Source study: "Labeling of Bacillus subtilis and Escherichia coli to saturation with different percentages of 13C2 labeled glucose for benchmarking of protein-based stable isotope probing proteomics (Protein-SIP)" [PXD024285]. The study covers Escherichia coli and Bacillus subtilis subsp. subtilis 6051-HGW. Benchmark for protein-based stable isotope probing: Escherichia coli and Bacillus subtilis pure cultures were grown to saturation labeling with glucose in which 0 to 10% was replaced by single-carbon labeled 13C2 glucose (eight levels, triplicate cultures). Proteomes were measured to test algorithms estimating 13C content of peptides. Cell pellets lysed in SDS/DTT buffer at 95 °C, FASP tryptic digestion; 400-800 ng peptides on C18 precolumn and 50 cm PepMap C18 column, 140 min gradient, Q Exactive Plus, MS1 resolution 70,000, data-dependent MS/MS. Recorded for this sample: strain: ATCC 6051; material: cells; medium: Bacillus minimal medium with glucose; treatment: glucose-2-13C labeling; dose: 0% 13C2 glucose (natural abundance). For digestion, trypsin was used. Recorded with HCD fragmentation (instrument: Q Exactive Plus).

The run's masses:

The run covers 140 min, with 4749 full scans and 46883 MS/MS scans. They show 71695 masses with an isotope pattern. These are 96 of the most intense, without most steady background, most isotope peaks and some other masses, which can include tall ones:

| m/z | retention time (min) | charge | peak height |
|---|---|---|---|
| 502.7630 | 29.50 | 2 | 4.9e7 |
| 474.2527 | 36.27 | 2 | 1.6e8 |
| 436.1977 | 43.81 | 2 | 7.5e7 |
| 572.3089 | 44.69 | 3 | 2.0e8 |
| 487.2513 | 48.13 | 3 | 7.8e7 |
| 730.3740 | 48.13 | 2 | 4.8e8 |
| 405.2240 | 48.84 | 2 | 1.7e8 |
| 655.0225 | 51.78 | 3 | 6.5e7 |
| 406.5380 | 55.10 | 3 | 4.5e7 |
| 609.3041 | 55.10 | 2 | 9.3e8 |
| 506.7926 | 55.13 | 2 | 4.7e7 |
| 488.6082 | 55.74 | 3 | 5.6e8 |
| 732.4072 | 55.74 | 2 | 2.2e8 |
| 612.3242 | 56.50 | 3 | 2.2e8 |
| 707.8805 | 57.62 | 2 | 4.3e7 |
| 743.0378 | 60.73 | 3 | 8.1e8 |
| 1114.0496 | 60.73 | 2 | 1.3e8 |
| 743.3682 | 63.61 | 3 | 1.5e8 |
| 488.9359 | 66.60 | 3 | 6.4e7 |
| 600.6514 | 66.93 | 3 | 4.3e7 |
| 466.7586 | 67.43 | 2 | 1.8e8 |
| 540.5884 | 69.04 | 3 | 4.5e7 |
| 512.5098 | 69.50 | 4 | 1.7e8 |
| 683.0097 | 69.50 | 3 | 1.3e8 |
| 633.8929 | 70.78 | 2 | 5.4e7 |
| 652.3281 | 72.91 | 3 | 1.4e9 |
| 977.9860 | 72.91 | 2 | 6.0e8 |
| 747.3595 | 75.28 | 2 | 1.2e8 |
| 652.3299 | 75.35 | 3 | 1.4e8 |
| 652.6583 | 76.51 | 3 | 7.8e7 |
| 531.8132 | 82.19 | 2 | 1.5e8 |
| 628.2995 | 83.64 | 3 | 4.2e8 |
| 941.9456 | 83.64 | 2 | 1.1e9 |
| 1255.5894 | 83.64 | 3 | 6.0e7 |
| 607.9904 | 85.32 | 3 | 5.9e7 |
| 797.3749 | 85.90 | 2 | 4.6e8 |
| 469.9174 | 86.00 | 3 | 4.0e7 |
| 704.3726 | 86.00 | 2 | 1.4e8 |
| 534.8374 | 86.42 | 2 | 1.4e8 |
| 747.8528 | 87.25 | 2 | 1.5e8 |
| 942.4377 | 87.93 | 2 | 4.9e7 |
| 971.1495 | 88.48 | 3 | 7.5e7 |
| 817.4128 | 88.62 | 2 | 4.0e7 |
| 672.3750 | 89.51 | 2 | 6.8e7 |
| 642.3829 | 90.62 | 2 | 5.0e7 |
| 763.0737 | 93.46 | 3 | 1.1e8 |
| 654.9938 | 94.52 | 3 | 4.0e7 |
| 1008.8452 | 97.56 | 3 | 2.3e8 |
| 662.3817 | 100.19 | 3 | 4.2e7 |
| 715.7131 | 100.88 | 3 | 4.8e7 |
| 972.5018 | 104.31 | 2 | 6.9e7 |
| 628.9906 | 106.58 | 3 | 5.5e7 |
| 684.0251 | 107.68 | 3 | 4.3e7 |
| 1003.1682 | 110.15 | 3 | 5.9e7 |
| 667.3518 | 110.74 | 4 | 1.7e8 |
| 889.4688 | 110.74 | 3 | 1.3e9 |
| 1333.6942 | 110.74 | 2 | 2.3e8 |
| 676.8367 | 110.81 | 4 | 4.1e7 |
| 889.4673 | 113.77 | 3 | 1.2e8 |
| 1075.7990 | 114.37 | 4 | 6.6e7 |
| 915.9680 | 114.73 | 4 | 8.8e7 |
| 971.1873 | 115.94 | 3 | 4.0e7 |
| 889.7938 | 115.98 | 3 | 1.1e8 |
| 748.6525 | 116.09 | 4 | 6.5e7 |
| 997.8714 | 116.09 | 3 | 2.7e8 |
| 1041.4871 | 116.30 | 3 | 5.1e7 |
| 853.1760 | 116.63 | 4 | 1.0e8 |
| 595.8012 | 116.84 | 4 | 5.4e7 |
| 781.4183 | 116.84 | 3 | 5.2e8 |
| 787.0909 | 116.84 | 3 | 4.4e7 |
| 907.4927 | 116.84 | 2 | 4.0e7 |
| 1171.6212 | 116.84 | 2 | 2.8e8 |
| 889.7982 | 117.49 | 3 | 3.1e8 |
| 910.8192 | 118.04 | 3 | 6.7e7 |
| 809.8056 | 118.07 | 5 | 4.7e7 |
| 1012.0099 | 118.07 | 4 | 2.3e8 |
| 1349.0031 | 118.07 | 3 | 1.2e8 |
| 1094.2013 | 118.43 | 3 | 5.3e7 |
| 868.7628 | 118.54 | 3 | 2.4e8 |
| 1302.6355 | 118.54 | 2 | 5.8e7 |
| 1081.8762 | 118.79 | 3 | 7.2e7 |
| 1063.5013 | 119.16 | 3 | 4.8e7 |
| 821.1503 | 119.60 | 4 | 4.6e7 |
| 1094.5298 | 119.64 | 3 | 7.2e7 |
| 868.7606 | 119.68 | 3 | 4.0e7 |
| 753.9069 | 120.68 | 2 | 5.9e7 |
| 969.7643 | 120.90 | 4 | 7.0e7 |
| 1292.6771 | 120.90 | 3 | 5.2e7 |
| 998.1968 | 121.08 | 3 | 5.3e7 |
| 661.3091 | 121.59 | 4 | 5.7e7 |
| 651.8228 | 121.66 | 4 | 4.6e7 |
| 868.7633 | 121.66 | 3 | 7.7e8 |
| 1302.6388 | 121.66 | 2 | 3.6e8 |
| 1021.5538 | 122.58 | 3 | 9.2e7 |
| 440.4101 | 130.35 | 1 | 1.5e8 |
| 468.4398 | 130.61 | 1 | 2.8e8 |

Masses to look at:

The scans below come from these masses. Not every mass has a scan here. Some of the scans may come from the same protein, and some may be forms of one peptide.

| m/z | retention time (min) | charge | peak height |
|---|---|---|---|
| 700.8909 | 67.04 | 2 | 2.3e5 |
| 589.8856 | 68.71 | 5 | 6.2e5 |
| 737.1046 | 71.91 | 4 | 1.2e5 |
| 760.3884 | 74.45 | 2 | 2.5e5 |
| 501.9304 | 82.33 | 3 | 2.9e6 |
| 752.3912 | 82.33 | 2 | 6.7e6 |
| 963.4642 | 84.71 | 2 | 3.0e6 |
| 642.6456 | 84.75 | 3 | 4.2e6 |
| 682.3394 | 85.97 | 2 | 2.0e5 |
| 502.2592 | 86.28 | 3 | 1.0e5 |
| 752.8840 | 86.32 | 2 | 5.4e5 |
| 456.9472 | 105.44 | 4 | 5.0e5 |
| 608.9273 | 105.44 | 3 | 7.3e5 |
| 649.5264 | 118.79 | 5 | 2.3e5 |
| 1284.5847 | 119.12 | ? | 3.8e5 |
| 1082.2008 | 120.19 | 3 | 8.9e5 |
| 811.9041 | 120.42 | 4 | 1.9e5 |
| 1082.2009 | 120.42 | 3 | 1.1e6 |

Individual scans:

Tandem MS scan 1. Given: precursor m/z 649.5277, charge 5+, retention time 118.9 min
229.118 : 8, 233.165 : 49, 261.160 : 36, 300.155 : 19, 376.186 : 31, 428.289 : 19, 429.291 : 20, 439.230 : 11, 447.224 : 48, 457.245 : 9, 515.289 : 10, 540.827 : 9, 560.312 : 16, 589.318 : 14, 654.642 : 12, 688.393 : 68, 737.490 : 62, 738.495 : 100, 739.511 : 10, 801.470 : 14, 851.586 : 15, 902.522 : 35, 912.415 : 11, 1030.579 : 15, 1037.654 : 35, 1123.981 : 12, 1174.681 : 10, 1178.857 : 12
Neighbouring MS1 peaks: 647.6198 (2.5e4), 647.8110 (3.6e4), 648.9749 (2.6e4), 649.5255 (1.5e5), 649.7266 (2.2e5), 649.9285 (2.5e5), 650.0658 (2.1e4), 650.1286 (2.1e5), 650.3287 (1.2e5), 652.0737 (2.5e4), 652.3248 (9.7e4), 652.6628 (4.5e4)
Marked peaks:
300.155: int(VEA)
439.230: b5-H2O
457.245: b5
589.318: y5
688.393: y6
801.470: y7
902.522: y8
1030.579: y9
Putative peptide: GLNTAVGDEGGFAPNLGSNEEALQTIVEAIEK
Match confidence: tentative, 60%
Source protein: Enolase (eno, P37869), if the peptide is right

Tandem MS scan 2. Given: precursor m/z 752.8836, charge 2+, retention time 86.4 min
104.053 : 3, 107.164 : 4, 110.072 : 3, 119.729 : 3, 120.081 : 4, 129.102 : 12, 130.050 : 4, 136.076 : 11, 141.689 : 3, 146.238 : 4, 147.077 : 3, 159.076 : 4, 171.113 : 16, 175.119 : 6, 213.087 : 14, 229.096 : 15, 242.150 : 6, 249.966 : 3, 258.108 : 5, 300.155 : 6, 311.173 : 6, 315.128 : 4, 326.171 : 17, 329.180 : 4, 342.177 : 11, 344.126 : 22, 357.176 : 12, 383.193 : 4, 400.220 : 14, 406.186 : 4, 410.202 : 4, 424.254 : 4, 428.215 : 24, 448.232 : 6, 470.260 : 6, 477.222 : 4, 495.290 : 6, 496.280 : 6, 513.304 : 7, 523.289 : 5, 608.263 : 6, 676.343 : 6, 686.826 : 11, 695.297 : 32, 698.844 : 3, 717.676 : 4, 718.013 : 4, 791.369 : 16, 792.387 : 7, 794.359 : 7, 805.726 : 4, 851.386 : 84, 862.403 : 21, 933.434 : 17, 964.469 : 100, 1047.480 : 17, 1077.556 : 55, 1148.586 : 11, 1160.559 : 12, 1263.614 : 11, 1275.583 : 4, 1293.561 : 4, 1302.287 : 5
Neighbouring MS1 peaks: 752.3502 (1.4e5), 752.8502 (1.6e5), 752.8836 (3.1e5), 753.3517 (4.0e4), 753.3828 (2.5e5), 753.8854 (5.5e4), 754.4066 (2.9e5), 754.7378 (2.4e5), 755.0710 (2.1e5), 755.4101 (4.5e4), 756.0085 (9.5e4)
Marked peaks:
104.053: imm M
171.113: b2
175.119: y1
242.150: b3
258.108: int(AN[+0.9840]A)
300.155: int(N[+0.9840]AI)
315.128: int(GAN[+0.9840]A)
329.180: a4
357.176: b4
400.220: a5
406.186: y3
410.202: b5-H2O
428.215: b5
477.222: y4
523.289: b6-H2O
608.263: y5
695.297: y6
794.359: y7
851.386: y8
964.469: y9
1077.556: y10
1148.586: y11
1263.614: y12
Putative peptide: LGAN[+0.9840]AILGVSMAC[+57.0215]AR
Match confidence: confident, 99%
Source protein: Enolase (eno, P37869)

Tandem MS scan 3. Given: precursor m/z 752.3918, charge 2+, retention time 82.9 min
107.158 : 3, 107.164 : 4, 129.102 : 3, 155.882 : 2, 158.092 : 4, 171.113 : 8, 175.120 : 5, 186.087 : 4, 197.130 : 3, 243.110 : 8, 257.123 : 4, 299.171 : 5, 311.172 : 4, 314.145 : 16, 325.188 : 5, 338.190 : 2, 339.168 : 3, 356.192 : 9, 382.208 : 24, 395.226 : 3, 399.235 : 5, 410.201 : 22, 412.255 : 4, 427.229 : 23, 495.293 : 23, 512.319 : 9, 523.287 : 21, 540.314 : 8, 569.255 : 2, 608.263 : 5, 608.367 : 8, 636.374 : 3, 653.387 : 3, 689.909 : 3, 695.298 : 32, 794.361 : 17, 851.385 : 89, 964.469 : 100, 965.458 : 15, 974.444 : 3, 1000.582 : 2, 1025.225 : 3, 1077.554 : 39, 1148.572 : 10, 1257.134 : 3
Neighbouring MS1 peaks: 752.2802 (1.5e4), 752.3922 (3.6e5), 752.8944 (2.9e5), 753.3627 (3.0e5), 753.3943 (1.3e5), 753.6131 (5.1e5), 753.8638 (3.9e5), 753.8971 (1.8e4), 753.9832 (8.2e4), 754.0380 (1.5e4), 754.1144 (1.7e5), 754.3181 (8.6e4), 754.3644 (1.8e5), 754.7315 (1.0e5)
Compared with scan 2, the neutral mass is about 0.98 Da lighter. Recurring here: scan 2's b2, y1, y5, y6, y7, y8, y9 and y10. Shifted by that mass: that scan's b4 to 356.192, b5 to 427.229.
Marked peaks:
158.092: y1-NH3
171.113: b2
175.120: y1
186.087: int(AN)
243.110: int(GAN)
257.123: int(ANA)
299.171: int(NAI)
314.145: int(GANA)
339.168: b4-NH3
356.192: b4
399.235: a5
410.201: b5-NH3
412.255: int(NAIL)
427.229: b5
512.319: a6
523.287: b6-NH3
540.314: b6
608.263: y5
636.374: b7-NH3
695.298: y6
794.361: y7
851.385: y8
964.469: y9
1077.554: y10
Putative peptide: LGANAILGVSMAC[+57.0215]AR
Match confidence: confident, 99%
Source protein: Enolase (eno, P37869)

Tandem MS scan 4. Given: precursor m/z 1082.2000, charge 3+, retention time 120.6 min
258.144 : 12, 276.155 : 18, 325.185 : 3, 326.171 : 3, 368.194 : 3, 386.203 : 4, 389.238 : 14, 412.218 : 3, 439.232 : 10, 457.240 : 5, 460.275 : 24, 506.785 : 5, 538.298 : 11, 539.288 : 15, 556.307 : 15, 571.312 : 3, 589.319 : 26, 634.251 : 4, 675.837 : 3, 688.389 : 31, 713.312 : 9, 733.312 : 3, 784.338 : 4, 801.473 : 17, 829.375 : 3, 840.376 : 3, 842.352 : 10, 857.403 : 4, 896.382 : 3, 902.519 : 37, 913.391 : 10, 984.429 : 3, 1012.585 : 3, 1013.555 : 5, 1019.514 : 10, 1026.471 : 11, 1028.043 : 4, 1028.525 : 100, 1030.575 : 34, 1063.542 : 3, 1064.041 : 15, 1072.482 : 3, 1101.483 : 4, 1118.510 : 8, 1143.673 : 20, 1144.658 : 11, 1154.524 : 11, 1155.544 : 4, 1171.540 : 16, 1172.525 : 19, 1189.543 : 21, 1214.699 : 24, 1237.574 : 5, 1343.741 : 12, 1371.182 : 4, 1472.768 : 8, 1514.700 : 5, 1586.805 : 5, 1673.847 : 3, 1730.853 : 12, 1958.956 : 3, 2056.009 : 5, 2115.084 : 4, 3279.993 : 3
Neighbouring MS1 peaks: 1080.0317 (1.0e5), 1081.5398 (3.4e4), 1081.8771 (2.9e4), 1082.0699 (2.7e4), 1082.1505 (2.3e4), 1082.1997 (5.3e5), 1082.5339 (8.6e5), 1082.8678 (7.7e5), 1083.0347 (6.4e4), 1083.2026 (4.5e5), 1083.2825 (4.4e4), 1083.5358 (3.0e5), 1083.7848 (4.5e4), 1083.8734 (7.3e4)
Marked peaks:
258.144: y2-H2O
276.155: y2
326.171: int(PN[+0.9840]L)
368.194: b4-H2O
386.203: b4
389.238: y3
439.232: b5-H2O
457.240: b5
460.275: y4
506.785: y9-H2O 2+
538.298: b6-H2O
539.288: b6-NH3
556.307: b6
571.312: y5-H2O
589.319: y5
688.389: y6
801.473: y7
840.376: b9-NH3
857.403: b9
902.519: y8
1013.555: y9-NH3
1019.514: y19-H2O 2+
1028.525: y19 2+
1030.575: y9
1064.041: y20 2+
1101.483: b12-NH3
1118.510: b12
1143.673: y10
1171.540: b13-H2O
1172.525: b13-NH3
1189.543: b13
1214.699: y11
1343.741: y12
1472.768: y13
1514.700: b16
1586.805: y14
1673.847: y15
1730.853: y16
2056.009: y19
Putative peptide: GLNTAVGDEGGFAPN[+0.9840]LGSNEEALQTIVEAIEK
Match confidence: fairly confident, 95%
Source protein: Enolase (eno, P37869)

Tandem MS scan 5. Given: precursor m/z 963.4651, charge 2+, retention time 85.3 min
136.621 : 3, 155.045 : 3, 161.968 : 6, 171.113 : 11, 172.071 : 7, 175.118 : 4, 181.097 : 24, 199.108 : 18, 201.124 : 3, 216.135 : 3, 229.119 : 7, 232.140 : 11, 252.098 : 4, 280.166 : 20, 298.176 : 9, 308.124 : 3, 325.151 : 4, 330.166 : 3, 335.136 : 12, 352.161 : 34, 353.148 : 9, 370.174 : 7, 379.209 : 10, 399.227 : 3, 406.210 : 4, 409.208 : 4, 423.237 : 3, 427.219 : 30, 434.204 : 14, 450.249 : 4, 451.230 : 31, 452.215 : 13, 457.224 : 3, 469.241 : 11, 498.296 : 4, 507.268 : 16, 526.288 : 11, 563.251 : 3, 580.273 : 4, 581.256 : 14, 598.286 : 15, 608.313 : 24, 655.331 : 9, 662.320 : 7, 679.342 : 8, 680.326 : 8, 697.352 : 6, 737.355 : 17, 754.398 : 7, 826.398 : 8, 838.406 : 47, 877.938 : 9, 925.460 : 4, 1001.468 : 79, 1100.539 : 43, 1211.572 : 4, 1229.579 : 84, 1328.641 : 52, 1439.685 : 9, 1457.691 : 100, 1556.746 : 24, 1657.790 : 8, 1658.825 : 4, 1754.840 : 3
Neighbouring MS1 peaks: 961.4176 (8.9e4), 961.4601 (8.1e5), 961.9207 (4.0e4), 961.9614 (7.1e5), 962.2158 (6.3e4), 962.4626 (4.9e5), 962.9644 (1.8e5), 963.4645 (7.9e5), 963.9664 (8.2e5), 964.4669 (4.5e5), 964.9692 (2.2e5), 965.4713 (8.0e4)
Marked peaks:
155.045: b2-NH3
171.113: int(PT-CO)
172.071: b2
175.118: y1
181.097: int(PT-H2O)
199.108: int(PT)
201.124: int(TV)
229.119: int(VE)
232.140: y2
252.098: b3-NH3
280.166: int(PTV-H2O)
298.176: int(PTV)
330.166: int(TVE)
352.161: b4-H2O
353.148: b4-NH3
370.174: b4
379.209: y3
427.219: int(PTVE)
450.249: y4
451.230: b5-H2O
452.215: b5-NH3
469.241: b5
507.268: y5
526.288: int(PTVEV)
580.273: b6-H2O
581.256: b6-NH3
598.286: b6
608.313: y6
655.331: int(PTVEVE)
679.342: b7-H2O
680.326: b7-NH3
697.352: b7
737.355: y7
826.398: b8
838.406: y8
877.938: y16 2+
925.460: b9
1001.468: y9
1100.539: y10
1211.572: y11-H2O
1229.579: y11
1328.641: y12
1439.685: y13-H2O
1457.691: y13
1556.746: y14
1657.790: y15
1754.840: y16
Putative peptide: GNPTVEVEVYTETGAFGR
Match confidence: confident, 99%
Source protein: Enolase (eno, P37869)

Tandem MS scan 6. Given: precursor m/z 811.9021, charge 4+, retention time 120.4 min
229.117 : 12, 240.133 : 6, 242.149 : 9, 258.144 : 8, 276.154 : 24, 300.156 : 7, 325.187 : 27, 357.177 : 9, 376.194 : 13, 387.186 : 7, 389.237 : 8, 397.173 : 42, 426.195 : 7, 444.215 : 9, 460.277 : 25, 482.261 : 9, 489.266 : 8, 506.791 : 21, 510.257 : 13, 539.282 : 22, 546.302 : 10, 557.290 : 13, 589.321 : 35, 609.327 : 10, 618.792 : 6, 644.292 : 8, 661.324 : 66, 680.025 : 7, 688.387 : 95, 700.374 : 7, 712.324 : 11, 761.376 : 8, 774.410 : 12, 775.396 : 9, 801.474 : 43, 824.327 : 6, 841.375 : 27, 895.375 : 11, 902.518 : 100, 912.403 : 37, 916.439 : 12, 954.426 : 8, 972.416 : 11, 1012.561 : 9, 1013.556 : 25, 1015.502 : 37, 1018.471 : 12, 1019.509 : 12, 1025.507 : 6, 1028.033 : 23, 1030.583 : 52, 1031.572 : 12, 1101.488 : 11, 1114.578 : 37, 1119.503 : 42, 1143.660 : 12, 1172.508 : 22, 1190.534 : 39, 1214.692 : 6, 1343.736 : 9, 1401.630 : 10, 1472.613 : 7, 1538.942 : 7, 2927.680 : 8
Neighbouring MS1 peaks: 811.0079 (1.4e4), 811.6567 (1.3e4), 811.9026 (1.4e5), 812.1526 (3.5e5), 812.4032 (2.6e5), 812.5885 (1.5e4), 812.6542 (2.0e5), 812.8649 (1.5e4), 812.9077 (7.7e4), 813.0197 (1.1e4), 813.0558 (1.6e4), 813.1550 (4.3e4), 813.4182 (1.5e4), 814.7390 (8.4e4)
Same neutral mass as scan 4, in a different charge state and at about the same time. A modification may sit on another residue here, which would move the fragments between the two sites. Shared peaks include scan 4's y5, y6, y7, y8, y9, y10, y11 and y12.
Marked peaks:
229.117: int(LN[+0.9840])
242.149: int(LQ)
258.144: a3
276.154: y2
300.156: int(VEA)
325.187: int(PNL)
387.186: b4
389.237: y3
460.277: y4
506.791: y9-H2O 2+
539.282: b6-H2O
557.290: b6
589.321: y5
688.387: y6
712.324: b8-NH3
801.474: y7
902.518: y8
954.426: b11-H2O
972.416: b11
1012.561: y9-H2O
1013.556: y9-NH3
1019.509: y19-NH3 2+
1028.033: y19 2+
1030.583: y9
1101.488: b12-H2O
1119.503: b12
1143.660: y10
1172.508: b13-H2O
1190.534: b13
1214.692: y11
1343.736: y12
1401.630: b15
Putative peptide: GLN[+0.9840]TAVGDEGGFAPNLGSNEEALQTIVEAIEK
Match confidence: fairly confident, 95%
Source protein: Enolase (eno, P37869)

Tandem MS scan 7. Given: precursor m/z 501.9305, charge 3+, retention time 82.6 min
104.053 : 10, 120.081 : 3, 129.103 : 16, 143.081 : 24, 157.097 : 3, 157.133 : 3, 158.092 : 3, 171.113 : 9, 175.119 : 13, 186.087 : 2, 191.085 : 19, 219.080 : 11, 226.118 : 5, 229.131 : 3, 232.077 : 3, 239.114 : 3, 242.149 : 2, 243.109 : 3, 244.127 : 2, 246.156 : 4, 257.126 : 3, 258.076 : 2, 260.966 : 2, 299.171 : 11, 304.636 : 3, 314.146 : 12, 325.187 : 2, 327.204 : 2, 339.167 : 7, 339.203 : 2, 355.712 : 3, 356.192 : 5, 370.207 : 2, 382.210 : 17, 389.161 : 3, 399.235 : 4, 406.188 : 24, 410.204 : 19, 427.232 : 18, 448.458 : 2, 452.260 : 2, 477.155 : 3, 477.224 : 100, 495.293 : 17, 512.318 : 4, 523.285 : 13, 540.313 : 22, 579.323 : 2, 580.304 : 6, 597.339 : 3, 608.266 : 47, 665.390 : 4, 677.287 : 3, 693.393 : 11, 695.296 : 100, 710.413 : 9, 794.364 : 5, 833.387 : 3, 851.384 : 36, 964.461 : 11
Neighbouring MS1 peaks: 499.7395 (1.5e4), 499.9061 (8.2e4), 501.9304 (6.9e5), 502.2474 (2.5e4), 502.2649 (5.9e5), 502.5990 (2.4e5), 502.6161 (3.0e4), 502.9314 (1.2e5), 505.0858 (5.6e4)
Same neutral mass as scan 3, in a different charge state and at about the same time. Recurring here: scan 3's b5, b6, y1, y5, y6, y7, y8 and y9.
Marked peaks:
104.053: imm M
129.103: int(GV-CO)
157.097: int(GV)
158.092: y1-NH3
171.113: b2
175.119: y1
186.087: int(AN)
191.085: int(SM-CO)
219.080: int(SM)
226.118: int(GVS-H2O)
229.131: y2-NH3
232.077: int(AC[+57.0215])
239.114: y4 2+
242.149: b3
243.109: int(GAN)
244.127: int(GVS)
246.156: y2
257.126: int(ANA)
299.171: int(NAI)
304.636: y5 2+
314.146: int(GANA)
339.167: b4-NH3
356.192: b4
370.207: int(ANAI)
389.161: y3-NH3
399.235: a5
406.188: y3
410.204: b5-NH3
427.232: b5
477.224: y4
512.318: a6
523.285: b6-NH3
540.313: b6
608.266: y5
677.287: y6-H2O
693.393: b8-NH3
695.296: y6
710.413: b8
794.364: y7
851.384: y8
964.461: y9
Putative peptide: LGANAILGVSMAC[+57.0215]AR
Match confidence: confident, 99%
Source protein: Enolase (eno, P37869)

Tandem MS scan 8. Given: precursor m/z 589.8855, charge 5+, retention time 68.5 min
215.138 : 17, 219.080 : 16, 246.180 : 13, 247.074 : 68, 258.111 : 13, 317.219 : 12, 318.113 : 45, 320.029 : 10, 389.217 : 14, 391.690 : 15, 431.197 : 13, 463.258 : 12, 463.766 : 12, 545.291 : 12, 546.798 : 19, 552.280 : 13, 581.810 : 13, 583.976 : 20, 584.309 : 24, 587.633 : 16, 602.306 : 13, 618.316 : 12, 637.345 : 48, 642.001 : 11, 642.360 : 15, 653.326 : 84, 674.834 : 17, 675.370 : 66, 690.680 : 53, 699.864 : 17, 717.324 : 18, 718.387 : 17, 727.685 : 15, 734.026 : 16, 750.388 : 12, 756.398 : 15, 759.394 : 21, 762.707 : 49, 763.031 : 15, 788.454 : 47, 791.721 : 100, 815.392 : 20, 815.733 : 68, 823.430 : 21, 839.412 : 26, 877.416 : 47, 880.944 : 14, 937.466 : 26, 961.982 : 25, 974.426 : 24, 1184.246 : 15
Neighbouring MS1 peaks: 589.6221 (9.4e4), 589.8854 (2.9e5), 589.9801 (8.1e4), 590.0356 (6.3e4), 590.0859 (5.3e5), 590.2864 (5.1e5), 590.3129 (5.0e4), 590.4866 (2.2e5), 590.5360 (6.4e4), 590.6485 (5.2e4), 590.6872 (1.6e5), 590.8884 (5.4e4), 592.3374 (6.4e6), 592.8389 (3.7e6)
Marked peaks:
219.080: int(MD-CO)
246.180: y2
247.074: int(MD)
258.111: int(DAA)
318.113: int(AMD)
431.197: b4
463.258: y9 2+
637.345: y12 2+
675.370: y7
690.680: y18 3+
750.388: y14-H2O 2+
759.394: y14 2+
762.707: y20 3+
788.454: y8
791.721: y21 3+
815.392: y22 3+
823.430: y15 2+
877.416: y24 3+
961.982: y17 2+
Putative peptide: LAMDAASSEFYNKEDGKYHLSGEGVVK
Match confidence: confident, 99%
Source protein: Enolase (eno, P37869)

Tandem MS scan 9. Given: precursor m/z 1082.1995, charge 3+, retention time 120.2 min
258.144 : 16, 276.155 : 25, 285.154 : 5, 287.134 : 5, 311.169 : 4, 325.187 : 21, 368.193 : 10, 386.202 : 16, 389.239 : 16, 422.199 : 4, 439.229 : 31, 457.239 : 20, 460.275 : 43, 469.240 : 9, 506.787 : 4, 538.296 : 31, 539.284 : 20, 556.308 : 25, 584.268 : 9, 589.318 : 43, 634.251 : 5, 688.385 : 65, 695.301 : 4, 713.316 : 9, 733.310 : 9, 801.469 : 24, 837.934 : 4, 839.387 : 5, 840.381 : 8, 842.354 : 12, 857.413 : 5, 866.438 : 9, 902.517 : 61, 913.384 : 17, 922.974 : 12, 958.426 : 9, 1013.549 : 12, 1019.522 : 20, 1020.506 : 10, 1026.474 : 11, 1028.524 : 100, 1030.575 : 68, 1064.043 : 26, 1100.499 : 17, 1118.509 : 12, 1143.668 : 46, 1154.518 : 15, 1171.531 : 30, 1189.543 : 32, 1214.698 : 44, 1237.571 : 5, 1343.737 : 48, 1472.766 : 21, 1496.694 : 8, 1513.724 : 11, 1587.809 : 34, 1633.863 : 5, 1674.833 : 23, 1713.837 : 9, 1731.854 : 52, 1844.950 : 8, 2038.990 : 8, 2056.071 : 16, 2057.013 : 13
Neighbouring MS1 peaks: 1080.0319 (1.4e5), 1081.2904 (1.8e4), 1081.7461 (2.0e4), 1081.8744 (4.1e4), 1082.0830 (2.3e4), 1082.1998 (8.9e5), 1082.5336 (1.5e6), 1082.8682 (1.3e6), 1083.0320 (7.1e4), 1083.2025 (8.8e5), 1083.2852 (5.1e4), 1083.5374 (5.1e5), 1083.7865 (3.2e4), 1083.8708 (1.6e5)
Same precursor as scan 4 and at about the same time. A modification may sit on another residue here, which would move the fragments between the two sites. Shared peaks include that scan's y7, y8, y9, y10, y11, y12, y19 2+ and y20 2+.
Marked peaks:
258.144: y2-H2O
276.155: y2
285.154: b3
287.134: int(NTA)
325.187: int(PNL)
368.193: b4-H2O
386.202: b4
389.239: y3
439.229: b5-H2O
457.239: b5
460.275: y4
469.240: int(PNLGS)
506.787: y9-H2O 2+
538.296: b6-H2O
539.284: b6-NH3
556.308: b6
584.268: int(PNLGSN[+0.9840])
589.318: y5
688.385: y6
801.469: y7
839.387: b9-H2O
866.438: y16 2+
902.517: y8
922.974: y17 2+
1013.549: y9-NH3
1019.522: y19-H2O 2+
1028.524: y19 2+
1030.575: y9
1064.043: y20 2+
1100.499: b12-H2O
1118.509: b12
1143.668: y10
1171.531: b13-H2O
1189.543: b13
1214.698: y11
1343.737: y12
1496.694: b16-NH3
1513.724: b16
1587.809: y14
1674.833: y15
1713.837: y16-H2O
1731.854: y16
1844.950: y17
Putative peptide: GLNTAVGDEGGFAPNLGSN[+0.9840]EEALQTIVEAIEK
Match confidence: confident, 98%
Source protein: Enolase (eno, P37869)

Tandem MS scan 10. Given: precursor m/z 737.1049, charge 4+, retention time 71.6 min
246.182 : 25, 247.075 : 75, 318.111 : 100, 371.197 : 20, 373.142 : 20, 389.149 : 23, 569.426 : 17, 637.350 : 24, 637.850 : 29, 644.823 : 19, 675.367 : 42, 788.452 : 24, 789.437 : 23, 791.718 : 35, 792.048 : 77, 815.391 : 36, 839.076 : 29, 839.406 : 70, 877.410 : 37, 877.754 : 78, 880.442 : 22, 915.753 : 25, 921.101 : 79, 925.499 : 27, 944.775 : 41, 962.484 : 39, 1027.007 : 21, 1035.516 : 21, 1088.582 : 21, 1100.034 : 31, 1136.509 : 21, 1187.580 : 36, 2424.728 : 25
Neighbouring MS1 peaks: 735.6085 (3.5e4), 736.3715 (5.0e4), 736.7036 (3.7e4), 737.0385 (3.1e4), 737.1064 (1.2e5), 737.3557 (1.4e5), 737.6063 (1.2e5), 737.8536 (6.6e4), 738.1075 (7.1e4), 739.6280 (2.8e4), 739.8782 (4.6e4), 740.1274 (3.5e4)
Same neutral mass as scan 8, at another charge, but 3 min later. The peaks in common include that scan's y2, y7, y8, y12 2+, y21 3+, y22 3+ and y24 3+.
Marked peaks:
246.182: y2
247.075: int(MD)
318.111: int(AMD)
389.149: int(AMDA)
637.350: y12 2+
637.850: y12 2+ M+1
675.367: y7
788.452: y8
791.718: y21 3+
792.048: y21 3+ M+1
815.391: y22 3+
839.076: y23 3+
839.406: y23 3+ M+1
877.410: y24 3+
880.442: y16 2+
921.101: y25 3+
925.499: y9
944.775: y26 3+
1027.007: y18-NH3 2+
1035.516: y18 2+
1088.582: y10
1100.034: y19 2+
Putative peptide: LAMDAASSEFYNKEDGKYHLSGEGVVK
Match confidence: confident, 99%
Source protein: Enolase (eno, P37869)

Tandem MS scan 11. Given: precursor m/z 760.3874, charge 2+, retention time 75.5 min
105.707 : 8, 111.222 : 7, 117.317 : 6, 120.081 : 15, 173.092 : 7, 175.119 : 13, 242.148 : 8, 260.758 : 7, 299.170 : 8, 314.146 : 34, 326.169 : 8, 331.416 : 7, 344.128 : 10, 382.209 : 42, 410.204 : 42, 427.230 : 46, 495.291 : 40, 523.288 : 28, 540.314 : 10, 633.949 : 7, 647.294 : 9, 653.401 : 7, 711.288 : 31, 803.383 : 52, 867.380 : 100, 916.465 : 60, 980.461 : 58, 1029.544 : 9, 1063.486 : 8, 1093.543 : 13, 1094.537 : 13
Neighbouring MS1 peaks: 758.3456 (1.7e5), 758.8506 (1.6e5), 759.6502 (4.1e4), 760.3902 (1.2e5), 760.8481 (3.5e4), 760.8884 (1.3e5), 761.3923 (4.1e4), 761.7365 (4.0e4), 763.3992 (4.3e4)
Relative to scan 7, the neutral mass is about 15.99 Da heavier. Recurring here: scan 7's b3, b5, b6 and y1. Moved by the same mass: scan 7's y6 to 711.288, y8 to 867.380, y9 to 980.461.
Marked peaks:
175.119: y1
242.148: b3
299.170: int(NAI)
314.146: int(GANA)
410.204: b5-NH3
427.230: b5
523.288: b6-NH3
540.314: b6
647.294: y6-CH4SO
653.401: b7
711.288: y6
803.383: y8-CH4SO
867.380: y8
916.465: y9-CH4SO
980.461: y9
1029.544: y10-CH4SO
1093.543: y10
1094.537: y10 M+1
Putative peptide: LGANAILGVSM[+15.9949]AC[+57.0215]AR
Match confidence: fairly confident, 90%
Source protein: Enolase (eno, P37869)

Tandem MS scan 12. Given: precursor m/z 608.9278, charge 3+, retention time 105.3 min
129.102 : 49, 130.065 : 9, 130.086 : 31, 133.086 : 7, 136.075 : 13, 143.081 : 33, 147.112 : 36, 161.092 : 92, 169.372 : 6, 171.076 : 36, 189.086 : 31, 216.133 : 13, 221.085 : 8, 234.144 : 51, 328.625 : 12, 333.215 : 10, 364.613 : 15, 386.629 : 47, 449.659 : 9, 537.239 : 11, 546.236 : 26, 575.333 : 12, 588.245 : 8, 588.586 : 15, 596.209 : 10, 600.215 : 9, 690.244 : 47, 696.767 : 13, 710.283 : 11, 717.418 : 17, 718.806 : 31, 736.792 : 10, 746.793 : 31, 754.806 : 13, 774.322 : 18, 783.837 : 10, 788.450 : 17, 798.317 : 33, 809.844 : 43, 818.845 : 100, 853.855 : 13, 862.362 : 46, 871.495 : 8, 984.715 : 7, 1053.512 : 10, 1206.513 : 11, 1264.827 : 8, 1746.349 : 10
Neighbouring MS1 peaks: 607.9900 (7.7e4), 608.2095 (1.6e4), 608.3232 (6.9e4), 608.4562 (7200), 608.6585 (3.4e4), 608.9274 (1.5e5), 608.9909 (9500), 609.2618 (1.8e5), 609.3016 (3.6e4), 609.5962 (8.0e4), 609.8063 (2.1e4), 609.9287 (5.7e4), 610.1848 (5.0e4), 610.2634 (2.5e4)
Marked peaks:
129.102: y1-H2O
130.086: y1-NH3
136.075: imm Y
147.112: y1
161.092: a2
171.076: b2-H2O
189.086: b2
216.133: y2-H2O
234.144: y2
333.215: y3
546.236: y13 3+
575.333: y5
718.806: y11 2+
774.322: y12-H2O 2+
809.844: y13-H2O 2+
818.845: y13 2+
853.855: y14-NH3 2+
862.362: y14 2+
1053.512: y8
Putative peptide: TSAEMVDWYEELVSK, carrying a calcium ion in place of two protons (+37.947 Da) at an undetermined site
Match confidence: fairly confident, 90%
Source protein: Enolase (eno, P37869)

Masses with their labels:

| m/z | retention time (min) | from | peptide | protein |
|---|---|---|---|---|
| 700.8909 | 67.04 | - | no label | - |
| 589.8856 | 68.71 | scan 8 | LAMDAASSEFYNKEDGKYHLSGEGVVK | eno |
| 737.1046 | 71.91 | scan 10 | LAMDAASSEFYNKEDGKYHLSGEGVVK | eno |
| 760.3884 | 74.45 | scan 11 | LGANAILGVSM[+15.9949]AC[+57.0215]AR | eno |
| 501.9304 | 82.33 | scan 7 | LGANAILGVSMAC[+57.0215]AR | eno |
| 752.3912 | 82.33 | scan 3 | LGANAILGVSMAC[+57.0215]AR | eno |
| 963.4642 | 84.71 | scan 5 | GNPTVEVEVYTETGAFGR | eno |
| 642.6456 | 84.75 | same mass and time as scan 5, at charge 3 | GNPTVEVEVYTETGAFGR | eno |
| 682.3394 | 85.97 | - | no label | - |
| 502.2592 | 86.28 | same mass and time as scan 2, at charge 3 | LGAN[+0.9840]AILGVSMAC[+57.0215]AR | eno |
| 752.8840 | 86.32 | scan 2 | LGAN[+0.9840]AILGVSMAC[+57.0215]AR | eno |
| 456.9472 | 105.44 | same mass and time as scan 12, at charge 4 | TSAEMVDWYEELVSK plus a calcium ion in place of two protons (+37.947 Da), site not determined | eno |
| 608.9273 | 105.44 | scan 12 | TSAEMVDWYEELVSK + a calcium ion in place of two protons (+37.947 Da) (site open) | eno |
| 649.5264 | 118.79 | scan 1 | GLNTAVGDEGGFAPNLGSNEEALQTIVEAIEK (uncertain) | eno, if the peptide is right |
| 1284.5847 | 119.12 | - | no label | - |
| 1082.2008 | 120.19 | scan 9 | GLNTAVGDEGGFAPNLGSN[+0.9840]EEALQTIVEAIEK | eno |
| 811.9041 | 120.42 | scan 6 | GLN[+0.9840]TAVGDEGGFAPNLGSNEEALQTIVEAIEK | eno |
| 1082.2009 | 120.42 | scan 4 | GLNTAVGDEGGFAPN[+0.9840]LGSNEEALQTIVEAIEK | eno |

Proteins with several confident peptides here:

- Scans 2, 3, 4, 5, 6, 7, 8, 9, 10, 11 and 12: 5 peptides of Enolase (eno, P37869). These scans cover residues 17-34, 106-120, 197-228 and 239-280 of its 430 residues. Scan 1 may belong here too.